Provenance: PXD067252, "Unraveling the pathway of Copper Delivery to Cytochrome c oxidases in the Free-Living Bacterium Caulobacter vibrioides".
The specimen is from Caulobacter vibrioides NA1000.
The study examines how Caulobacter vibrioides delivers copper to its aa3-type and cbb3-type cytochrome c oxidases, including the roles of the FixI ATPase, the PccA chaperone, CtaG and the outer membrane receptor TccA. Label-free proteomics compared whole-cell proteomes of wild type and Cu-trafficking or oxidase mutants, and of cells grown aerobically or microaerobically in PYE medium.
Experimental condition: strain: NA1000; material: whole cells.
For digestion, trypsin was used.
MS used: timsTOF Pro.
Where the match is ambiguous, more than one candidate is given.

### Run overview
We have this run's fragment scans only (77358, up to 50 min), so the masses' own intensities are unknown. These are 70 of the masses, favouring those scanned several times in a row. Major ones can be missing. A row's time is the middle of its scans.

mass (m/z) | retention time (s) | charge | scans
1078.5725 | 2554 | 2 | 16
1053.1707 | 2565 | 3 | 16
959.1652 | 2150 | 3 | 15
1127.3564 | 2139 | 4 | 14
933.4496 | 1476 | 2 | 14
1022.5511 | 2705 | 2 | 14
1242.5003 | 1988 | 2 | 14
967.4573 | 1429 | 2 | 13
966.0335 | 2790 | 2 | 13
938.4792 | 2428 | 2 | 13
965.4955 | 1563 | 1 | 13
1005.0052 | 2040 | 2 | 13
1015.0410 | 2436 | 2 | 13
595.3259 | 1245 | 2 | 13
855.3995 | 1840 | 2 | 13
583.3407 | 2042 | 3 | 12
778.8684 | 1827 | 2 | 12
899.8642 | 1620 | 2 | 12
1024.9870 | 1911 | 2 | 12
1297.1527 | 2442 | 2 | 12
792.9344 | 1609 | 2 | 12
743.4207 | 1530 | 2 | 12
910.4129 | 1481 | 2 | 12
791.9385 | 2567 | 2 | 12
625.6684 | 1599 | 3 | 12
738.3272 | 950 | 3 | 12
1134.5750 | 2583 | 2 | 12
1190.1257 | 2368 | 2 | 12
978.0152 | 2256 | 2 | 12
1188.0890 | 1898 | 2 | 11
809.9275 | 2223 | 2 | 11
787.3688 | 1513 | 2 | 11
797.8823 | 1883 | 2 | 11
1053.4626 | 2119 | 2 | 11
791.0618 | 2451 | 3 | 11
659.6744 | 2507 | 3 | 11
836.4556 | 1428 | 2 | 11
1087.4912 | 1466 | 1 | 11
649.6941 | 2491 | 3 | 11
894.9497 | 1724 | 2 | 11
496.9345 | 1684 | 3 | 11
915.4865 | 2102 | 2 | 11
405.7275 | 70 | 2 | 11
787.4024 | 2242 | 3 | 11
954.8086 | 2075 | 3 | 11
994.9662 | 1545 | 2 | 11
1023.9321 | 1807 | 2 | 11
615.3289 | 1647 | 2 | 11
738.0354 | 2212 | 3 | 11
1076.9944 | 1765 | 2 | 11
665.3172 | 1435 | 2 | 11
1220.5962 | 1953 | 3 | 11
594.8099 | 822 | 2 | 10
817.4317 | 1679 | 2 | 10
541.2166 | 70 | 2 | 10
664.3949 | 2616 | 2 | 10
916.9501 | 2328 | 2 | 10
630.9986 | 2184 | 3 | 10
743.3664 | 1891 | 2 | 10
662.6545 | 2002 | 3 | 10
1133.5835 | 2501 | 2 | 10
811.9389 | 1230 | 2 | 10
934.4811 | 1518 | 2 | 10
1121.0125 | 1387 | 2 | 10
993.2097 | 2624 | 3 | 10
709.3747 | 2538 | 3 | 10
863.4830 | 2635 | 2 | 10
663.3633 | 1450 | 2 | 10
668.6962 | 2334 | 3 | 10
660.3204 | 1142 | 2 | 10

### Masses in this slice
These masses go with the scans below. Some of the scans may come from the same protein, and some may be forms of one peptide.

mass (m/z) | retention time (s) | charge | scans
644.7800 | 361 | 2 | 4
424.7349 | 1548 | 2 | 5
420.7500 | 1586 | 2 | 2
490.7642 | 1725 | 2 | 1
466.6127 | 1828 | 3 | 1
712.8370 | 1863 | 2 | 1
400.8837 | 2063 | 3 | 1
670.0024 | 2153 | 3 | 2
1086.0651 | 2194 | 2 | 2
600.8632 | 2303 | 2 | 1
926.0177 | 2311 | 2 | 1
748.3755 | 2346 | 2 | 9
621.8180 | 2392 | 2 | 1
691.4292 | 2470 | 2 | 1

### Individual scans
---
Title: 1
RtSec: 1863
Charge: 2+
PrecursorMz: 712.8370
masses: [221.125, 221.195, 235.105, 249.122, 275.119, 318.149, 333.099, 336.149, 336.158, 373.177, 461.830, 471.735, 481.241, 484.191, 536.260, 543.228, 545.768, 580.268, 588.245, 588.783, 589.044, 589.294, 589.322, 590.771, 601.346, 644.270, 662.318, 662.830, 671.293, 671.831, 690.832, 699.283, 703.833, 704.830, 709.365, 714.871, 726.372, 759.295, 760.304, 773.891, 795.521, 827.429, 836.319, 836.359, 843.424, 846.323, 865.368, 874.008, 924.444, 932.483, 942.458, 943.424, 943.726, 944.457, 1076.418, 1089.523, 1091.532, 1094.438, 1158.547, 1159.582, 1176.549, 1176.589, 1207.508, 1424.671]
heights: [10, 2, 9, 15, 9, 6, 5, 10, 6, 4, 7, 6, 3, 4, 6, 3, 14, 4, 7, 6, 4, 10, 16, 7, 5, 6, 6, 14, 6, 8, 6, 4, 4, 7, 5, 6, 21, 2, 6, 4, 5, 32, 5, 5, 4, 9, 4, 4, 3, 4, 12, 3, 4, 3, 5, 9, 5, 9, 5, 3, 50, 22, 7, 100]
Suggested sequence: TFSFDTHEELAK (confidence 99%)
From: ornithine decarboxylase (CCNA_00365, A0A0H3C6N1)
Assigned peaks: {"a2+": 221.125, "b2+": 249.122, "b3-H2O+": 318.149, "b3+": 336.158, "y8++": 471.735, "y9-H2O++": 536.260, "y10-NH3++": 580.268, "y10++": 588.783, "y5+": 589.322, "y11++": 662.318, "p-H2O++": 703.833, "y6-NH3+": 709.365, "y6+": 726.372, "y7+": 827.429, "b7+": 836.359, "y8-H2O+": 924.444, "y8+": 942.458, "b9-H2O+": 1076.418, "y9+": 1089.523, "b9+": 1094.438, "y10-H2O+": 1158.547, "y10+": 1176.549, "b10+": 1207.508, "p+": 1424.671}

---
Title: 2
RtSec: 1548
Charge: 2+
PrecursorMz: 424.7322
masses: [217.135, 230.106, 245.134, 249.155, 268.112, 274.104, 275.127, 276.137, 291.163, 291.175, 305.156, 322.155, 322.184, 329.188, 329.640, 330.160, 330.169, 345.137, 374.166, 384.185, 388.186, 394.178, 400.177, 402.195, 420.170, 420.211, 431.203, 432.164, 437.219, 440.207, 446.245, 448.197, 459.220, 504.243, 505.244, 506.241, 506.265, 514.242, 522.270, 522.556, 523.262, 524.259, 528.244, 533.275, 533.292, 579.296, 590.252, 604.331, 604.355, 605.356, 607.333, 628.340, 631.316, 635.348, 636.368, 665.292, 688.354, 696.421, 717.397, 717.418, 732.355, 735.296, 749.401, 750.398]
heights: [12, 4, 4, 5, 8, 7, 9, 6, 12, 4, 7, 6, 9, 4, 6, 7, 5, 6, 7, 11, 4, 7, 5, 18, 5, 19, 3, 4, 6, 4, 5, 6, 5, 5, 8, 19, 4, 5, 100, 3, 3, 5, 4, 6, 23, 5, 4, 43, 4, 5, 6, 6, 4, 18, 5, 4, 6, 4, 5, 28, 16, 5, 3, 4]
Suggested sequence: MLALESGK (confidence 99%)
From: ABC-type multidrug transport system, ATPase component (CCNA_01335, A0A0H3C936)
Assigned peaks: {"a2+": 217.135, "b2+": 245.134, "internal ESG": 274.104, "y3+": 291.163, "internal LES": 330.169, "y4-H2O+": 402.195, "y4+": 420.211, "y5+": 533.292, "y6+": 604.331, "y7+": 717.418}

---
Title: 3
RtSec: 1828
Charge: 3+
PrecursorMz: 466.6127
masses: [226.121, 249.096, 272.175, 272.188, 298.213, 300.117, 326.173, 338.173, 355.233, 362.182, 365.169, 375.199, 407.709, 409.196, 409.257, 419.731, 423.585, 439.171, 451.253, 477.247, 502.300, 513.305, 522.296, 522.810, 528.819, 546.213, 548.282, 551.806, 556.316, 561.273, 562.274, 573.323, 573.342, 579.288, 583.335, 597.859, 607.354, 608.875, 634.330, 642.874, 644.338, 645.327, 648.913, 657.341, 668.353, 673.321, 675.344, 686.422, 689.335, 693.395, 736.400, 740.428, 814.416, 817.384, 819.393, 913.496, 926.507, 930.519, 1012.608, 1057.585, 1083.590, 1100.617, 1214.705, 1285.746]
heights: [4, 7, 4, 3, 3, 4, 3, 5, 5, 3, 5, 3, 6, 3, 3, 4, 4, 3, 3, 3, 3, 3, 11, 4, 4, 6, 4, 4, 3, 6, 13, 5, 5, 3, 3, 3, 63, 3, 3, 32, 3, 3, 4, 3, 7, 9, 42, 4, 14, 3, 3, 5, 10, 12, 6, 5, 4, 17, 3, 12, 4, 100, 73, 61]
Suggested sequence: IALGLVRPTSGSAR (confidence 99%)
From: ABC-type multidrug transport system, ATPase component (CCNA_01335, A0A0H3C936)
Assigned peaks: {"b3+": 298.213, "y7++": 338.173, "b4+": 355.233, "y8-NH3++": 407.709, "y5+": 477.247, "y10-H2O++": 513.305, "y10++": 522.296, "y6-NH3+": 561.273, "y12++": 607.354, "y13++": 642.874, "y7-H2O+": 657.341, "y7+": 675.344, "y8-NH3+": 814.416, "y9-NH3+": 913.496, "y9+": 930.519, "y11-NH3+": 1083.590, "y11+": 1100.617}

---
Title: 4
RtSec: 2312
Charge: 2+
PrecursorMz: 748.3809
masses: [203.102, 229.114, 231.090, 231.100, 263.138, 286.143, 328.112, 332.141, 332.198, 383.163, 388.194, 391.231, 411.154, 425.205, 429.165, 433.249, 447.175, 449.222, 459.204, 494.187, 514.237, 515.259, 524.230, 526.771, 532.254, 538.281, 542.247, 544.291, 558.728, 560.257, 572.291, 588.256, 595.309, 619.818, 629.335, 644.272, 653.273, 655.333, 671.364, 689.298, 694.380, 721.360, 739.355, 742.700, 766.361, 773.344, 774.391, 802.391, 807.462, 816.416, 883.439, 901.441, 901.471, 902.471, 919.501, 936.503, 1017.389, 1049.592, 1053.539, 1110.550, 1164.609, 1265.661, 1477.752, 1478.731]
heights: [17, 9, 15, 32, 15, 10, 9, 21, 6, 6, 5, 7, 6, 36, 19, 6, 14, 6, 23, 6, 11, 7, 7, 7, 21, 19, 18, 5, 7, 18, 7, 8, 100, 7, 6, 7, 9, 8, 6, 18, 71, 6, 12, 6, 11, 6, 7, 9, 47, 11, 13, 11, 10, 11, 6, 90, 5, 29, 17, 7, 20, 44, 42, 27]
Suggested sequence: TETDLELVGIYDK (confidence 99%)
From: Apolipoprotein N-acyltransferase (lnt, Q9AC16)
Assigned peaks: {"a2+": 203.102, "b2+": 231.100, "b3+": 332.141, "y3+": 425.205, "b4-H2O+": 429.165, "b4+": 447.175, "y4+": 538.281, "b5-H2O+": 542.247, "b5+": 560.257, "y5+": 595.309, "b6+": 689.298, "y6+": 694.380, "a7+": 774.391, "b7+": 802.391, "y7+": 807.462, "b8-H2O+": 883.439, "b8+": 901.441, "y8+": 936.503, "y9+": 1049.592, "b10-H2O+": 1053.539, "y10+": 1164.609, "y11+": 1265.661}

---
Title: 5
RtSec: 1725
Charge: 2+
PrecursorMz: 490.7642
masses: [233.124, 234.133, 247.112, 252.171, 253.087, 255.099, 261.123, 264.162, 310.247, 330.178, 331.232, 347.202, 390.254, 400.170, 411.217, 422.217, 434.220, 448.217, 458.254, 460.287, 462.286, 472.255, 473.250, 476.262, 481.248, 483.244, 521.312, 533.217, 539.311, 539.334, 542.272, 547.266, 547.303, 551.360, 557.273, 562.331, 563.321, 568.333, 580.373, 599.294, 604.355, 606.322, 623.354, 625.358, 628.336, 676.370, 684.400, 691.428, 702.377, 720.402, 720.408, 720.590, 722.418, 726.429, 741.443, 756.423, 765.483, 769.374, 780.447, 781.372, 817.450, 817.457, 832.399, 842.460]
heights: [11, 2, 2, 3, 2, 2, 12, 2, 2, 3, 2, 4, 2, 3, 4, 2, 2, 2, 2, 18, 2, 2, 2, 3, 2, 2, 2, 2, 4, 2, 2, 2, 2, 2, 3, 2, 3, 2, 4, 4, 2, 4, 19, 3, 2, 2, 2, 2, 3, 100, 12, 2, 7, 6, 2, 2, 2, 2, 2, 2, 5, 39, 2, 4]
Suggested sequence: YPPYLTAR (confidence 99%)
From: ABC-type multidrug transport system, ATPase component (CCNA_01335, A0A0H3C936)
Assigned peaks: {"b2+": 261.123, "a3+": 330.178, "y3+": 347.202, "y4+": 460.287, "y5-NH3+": 606.322, "y5+": 623.354, "y6+": 720.402, "y7+": 817.457}

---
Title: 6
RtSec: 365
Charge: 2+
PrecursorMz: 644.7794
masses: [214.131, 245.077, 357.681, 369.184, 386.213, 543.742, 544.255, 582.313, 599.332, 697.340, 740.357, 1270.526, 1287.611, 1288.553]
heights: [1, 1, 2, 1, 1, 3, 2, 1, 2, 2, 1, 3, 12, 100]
Suggested sequence: unassigned

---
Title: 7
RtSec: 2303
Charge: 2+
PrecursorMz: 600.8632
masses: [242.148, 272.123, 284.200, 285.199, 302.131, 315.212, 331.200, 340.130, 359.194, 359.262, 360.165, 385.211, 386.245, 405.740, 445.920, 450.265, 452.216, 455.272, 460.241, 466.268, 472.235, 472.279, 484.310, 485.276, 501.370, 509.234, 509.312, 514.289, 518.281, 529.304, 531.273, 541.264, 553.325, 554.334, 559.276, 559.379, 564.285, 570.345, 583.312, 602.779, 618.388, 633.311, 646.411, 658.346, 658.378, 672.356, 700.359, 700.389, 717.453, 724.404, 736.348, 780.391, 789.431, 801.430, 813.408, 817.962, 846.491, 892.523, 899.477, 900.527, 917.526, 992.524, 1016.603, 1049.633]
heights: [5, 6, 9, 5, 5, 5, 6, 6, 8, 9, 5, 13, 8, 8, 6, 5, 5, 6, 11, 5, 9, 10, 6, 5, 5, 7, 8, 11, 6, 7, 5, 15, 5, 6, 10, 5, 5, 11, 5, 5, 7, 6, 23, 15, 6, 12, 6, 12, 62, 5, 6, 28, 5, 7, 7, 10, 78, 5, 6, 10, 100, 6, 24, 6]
Suggested sequence: ALVAEASSLLVK (confidence 99%)
From: ornithine decarboxylase (CCNA_00365, A0A0H3C6N1)
Assigned peaks: {"internal AEA": 272.123, "b3+": 284.200, "internal ASSL": 359.194, "y3+": 359.262, "y9-H2O++": 450.265, "b5-H2O+": 466.268, "y5+": 559.379, "y6+": 646.411, "y7+": 717.453, "y8+": 846.491, "y9+": 917.526, "y10+": 1016.603}

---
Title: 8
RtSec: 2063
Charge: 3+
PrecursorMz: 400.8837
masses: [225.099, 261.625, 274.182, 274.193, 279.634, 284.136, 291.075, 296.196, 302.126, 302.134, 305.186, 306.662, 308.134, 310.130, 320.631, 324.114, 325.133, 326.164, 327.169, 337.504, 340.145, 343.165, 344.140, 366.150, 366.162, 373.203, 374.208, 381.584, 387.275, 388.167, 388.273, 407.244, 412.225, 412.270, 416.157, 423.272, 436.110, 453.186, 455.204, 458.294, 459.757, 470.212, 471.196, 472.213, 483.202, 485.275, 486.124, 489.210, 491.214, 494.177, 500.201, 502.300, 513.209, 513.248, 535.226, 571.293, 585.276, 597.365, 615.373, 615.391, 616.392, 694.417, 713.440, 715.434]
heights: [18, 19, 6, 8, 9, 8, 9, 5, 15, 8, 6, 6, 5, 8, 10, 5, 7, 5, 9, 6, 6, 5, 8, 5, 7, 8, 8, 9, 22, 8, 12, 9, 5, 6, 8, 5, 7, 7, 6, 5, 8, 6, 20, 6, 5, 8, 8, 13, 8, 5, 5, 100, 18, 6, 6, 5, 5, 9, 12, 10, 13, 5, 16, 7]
Suggested sequence: TYHSPLDLVR (confidence 99%)
From: ornithine decarboxylase (CCNA_00365, A0A0H3C6N1)
Assigned peaks: {"y2+": 274.182, "y3+": 387.275, "y8-H2O++": 459.757, "b4-H2O+": 471.196, "y4-NH3+": 485.275, "b4+": 489.210, "y4+": 502.300, "y5-H2O+": 597.365, "y5+": 615.391, "y6-H2O+": 694.417}

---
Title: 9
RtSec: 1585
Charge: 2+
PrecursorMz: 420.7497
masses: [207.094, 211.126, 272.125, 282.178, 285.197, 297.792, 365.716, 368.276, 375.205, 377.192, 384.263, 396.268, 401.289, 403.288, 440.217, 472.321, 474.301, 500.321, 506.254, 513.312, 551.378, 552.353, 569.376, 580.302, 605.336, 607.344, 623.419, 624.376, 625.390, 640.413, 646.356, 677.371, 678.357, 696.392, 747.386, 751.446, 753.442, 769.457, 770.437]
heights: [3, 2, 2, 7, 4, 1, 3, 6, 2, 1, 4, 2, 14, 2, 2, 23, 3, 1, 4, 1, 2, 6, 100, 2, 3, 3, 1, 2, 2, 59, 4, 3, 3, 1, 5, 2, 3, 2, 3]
Suggested sequence: AEAPALIR (confidence 99%)
From: ABC-type multidrug transport system, ATPase component (CCNA_01335, A0A0H3C936)
Assigned peaks: {"b3+": 272.125, "y5++": 285.197, "y3-NH3+": 384.263, "y3+": 401.289, "b5+": 440.217, "y4+": 472.321, "y5-NH3+": 552.353, "y5+": 569.376, "y6+": 640.413, "y7-H2O+": 751.446, "y7+": 769.457}

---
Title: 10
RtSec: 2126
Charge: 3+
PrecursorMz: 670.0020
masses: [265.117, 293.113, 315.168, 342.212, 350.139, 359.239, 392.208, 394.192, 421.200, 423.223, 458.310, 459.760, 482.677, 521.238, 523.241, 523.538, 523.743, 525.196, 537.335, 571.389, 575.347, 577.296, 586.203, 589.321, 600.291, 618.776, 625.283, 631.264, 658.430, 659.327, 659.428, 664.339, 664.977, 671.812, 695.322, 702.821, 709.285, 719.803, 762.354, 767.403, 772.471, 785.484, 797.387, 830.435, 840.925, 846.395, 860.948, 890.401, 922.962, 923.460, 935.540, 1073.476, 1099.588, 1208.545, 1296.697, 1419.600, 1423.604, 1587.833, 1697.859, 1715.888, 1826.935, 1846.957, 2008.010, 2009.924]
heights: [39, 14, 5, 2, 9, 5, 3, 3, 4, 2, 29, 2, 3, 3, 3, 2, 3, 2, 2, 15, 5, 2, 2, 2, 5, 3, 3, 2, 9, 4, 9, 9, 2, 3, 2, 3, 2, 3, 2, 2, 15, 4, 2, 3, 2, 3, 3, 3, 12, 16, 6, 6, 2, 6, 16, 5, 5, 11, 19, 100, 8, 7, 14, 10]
Suggested sequence: YEGAGPHPTYYNSLVALR (confidence 99%)
From: Apolipoprotein N-acyltransferase (lnt, Q9AC16)
Assigned peaks: {"a2+": 265.117, "b2+": 293.113, "internal NSL": 315.168, "y3-NH3+": 342.212, "b3+": 350.139, "y3+": 359.239, "y4+": 458.310, "y8-NH3++": 459.760, "y5+": 571.389, "b11++": 618.776, "y6+": 658.430, "p-NH3+++": 664.339, "y7+": 772.471, "y17++": 922.962, "y17++ isotope": 923.460, "y8+": 935.540, "b10+": 1073.476, "y11+": 1296.697, "b13-H2O+": 1419.600, "y14+": 1587.833, "y16-H2O+": 1697.859, "y16+": 1715.888, "y17-H2O+": 1826.935, "p+": 2008.010}

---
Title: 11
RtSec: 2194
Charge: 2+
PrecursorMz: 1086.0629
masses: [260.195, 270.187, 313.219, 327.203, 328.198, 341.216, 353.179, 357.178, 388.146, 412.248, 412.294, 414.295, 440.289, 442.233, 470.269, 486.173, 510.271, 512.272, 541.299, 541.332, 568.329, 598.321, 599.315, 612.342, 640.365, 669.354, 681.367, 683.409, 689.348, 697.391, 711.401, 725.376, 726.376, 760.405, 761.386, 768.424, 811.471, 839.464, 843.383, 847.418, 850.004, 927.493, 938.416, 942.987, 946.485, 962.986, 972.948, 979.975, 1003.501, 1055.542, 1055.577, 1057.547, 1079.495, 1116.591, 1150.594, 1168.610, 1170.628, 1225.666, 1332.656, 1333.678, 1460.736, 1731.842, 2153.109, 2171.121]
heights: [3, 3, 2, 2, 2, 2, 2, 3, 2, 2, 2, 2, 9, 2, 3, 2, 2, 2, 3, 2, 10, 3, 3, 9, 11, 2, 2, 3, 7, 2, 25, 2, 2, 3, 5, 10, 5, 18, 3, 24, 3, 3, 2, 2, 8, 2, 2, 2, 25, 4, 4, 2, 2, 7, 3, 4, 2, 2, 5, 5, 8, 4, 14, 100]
Suggested sequence: VLGAVEAAGASEIGVSANDEAIK (confidence 99%)
From: MobA-like NTP transferase domain protein (CCNA_01211, A0A0H3C7K8)
Assigned peaks: {"y2+": 260.195, "b4+": 341.216, "internal GAVE": 357.178, "internal SAND": 388.146, "a5+": 412.294, "b5+": 440.289, "b7+": 640.365, "a8+": 683.409, "y6+": 689.348, "b8+": 711.401, "b9+": 768.424, "a10+": 811.471, "b10+": 839.464, "y8+": 847.418, "y9+": 946.485, "y21++": 979.975, "y10+": 1003.501, "b12+": 1055.542, "y11+": 1116.591, "b13-H2O+": 1150.594, "b13+": 1168.610, "b14+": 1225.666, "y13+": 1332.656, "y15+": 1460.736, "y18+": 1731.842, "p+": 2171.121}

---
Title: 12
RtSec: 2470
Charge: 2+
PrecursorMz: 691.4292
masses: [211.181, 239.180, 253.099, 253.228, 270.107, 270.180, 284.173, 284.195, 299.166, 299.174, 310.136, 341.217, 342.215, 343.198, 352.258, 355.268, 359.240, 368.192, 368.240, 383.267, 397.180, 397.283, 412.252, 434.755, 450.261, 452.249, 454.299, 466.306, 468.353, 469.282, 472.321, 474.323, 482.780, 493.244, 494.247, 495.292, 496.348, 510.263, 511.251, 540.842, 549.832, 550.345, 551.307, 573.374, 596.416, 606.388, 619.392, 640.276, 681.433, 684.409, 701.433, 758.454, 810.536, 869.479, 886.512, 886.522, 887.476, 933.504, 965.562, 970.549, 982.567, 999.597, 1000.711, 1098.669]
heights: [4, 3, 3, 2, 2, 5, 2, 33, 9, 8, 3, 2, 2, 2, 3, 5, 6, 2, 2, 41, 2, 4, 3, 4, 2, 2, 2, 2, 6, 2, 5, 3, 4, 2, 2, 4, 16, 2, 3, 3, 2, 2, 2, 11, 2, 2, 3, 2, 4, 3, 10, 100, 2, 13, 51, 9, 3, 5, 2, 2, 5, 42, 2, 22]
Suggested sequence: GLIVLQGQTLLAR (confidence 99%)
From: MobA-like NTP transferase domain protein (CCNA_01211, A0A0H3C7K8)
Assigned peaks: {"b3+": 284.195, "internal LQG": 299.174, "internal VLQ": 341.217, "y3-NH3+": 342.215, "internal QTL": 343.198, "y3+": 359.240, "b4+": 383.267, "y8-H2O++": 434.755, "a5+": 468.353, "y4+": 472.321, "b5+": 496.348, "y10++": 549.832, "y5+": 573.374, "y11++": 606.388, "b7+": 681.433, "y6-NH3+": 684.409, "y6+": 701.433, "y7+": 758.454, "y8-NH3+": 869.479, "y8+": 886.512, "y9-NH3+": 982.567, "y9+": 999.597, "y10+": 1098.669}

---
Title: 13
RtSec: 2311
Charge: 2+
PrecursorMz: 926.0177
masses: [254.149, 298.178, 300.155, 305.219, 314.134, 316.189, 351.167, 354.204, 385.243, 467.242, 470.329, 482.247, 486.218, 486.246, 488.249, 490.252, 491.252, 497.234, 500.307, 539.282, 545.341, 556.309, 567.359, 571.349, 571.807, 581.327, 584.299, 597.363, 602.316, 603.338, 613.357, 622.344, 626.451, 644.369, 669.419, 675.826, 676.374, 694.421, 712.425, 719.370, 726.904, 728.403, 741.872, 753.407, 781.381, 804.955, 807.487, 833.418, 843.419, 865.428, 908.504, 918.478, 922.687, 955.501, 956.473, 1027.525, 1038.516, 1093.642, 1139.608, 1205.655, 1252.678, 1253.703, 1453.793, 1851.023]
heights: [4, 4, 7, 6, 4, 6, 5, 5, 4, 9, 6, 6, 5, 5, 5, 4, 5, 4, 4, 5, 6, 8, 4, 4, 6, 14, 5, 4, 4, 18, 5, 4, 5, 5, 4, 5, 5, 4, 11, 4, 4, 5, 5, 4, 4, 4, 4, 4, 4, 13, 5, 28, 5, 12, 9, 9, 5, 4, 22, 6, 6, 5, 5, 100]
Suggested sequence: IEGVTVILASHQLDEVK (confidence 99%)
From: ABC-type multidrug transport system, ATPase component (CCNA_01335, A0A0H3C936)
Assigned peaks: {"b3+": 300.155, "internal ILAS": 385.243, "internal QLDE": 486.218, "y4+": 490.252, "b6-H2O+": 581.327, "y5+": 603.338, "y12++": 676.374, "b7-H2O+": 694.421, "b7+": 712.425, "y13++": 726.904, "y15++": 804.955, "b8-H2O+": 807.487, "y8+": 955.501, "y10+": 1139.608, "y11+": 1252.678, "p+": 1851.023}

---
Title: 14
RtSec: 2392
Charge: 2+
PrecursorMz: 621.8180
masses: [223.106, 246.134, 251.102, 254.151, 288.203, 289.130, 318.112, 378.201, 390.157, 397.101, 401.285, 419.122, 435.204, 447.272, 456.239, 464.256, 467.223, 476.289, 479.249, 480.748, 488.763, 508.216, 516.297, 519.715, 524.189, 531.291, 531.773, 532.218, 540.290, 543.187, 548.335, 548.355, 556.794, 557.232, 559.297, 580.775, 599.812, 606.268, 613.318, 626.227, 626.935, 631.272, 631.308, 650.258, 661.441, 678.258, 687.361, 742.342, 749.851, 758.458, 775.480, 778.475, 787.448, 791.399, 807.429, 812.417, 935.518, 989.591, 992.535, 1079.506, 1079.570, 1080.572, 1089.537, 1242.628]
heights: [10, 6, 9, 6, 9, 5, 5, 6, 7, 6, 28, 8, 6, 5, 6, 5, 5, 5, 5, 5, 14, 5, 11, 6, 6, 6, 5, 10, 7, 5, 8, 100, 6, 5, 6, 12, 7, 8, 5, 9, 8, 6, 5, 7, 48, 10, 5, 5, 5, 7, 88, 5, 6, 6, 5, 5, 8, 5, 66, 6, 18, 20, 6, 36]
Suggested sequence: YSGC(cam)NLFLLR (confidence 99%)
From: MobA-like NTP transferase domain protein (CCNA_01211, A0A0H3C7K8)
Assigned peaks: {"a2+": 223.106, "b2+": 251.102, "y2+": 288.203, "y3+": 401.285, "y9-H2O++": 531.291, "y9-NH3++": 531.773, "y9++": 540.290, "y4+": 548.355, "y5+": 661.441, "b6-NH3+": 678.258, "y6-NH3+": 758.458, "y6+": 775.480, "y7+": 935.518, "y8+": 992.535, "y9+": 1079.570, "y9+ isotope": 1080.572, "p+": 1242.628}

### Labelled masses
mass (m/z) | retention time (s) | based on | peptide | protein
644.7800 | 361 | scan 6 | unassigned | -
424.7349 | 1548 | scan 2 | MLALESGK | ABC-type multidrug transport system, ATPase component (A0A0H3C936)
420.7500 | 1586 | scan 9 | AEAPALIR | ABC-type multidrug transport system, ATPase component (A0A0H3C936)
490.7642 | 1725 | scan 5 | YPPYLTAR | ABC-type multidrug transport system, ATPase component (A0A0H3C936)
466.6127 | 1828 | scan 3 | IALGLVRPTSGSAR | ABC-type multidrug transport system, ATPase component (A0A0H3C936)
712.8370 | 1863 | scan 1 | TFSFDTHEELAK | ornithine decarboxylase (A0A0H3C6N1)
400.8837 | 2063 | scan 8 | TYHSPLDLVR | ornithine decarboxylase (A0A0H3C6N1)
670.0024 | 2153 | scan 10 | YEGAGPHPTYYNSLVALR | lnt
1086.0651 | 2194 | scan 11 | VLGAVEAAGASEIGVSANDEAIK | MobA-like NTP transferase domain protein (A0A0H3C7K8)
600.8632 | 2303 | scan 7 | ALVAEASSLLVK | ornithine decarboxylase (A0A0H3C6N1)
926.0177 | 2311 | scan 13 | IEGVTVILASHQLDEVK | ABC-type multidrug transport system, ATPase component (A0A0H3C936)
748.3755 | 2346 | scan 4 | TETDLELVGIYDK | lnt
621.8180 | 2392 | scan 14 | YSGC(cam)NLFLLR | MobA-like NTP transferase domain protein (A0A0H3C7K8)
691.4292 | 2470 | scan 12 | GLIVLQGQTLLAR | MobA-like NTP transferase domain protein (A0A0H3C7K8)

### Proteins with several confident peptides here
- Scans 1, 7 and 8: 3 peptides of ornithine decarboxylase (CCNA_00365, A0A0H3C6N1). These scans cover residues 3-12, 110-121 and 259-270 of its 419 residues.
- Scans 2, 3, 5, 9 and 13: 5 peptides of ABC-type multidrug transport system, ATPase component (CCNA_01335, A0A0H3C936). These scans cover residues 49-62, 86-93, 98-105, 178-194 and 258-265 of its 305 residues.
- Scans 4 and 10: 2 peptides of Apolipoprotein N-acyltransferase (lnt, Q9AC16). These scans cover residues 312-329 and 331-343 of its 530 residues.
- Scans 11, 12 and 14: 3 peptides of MobA-like NTP transferase domain protein (CCNA_01211, A0A0H3C7K8). These scans cover residues 62-97 and 186-195 of its 291 residues.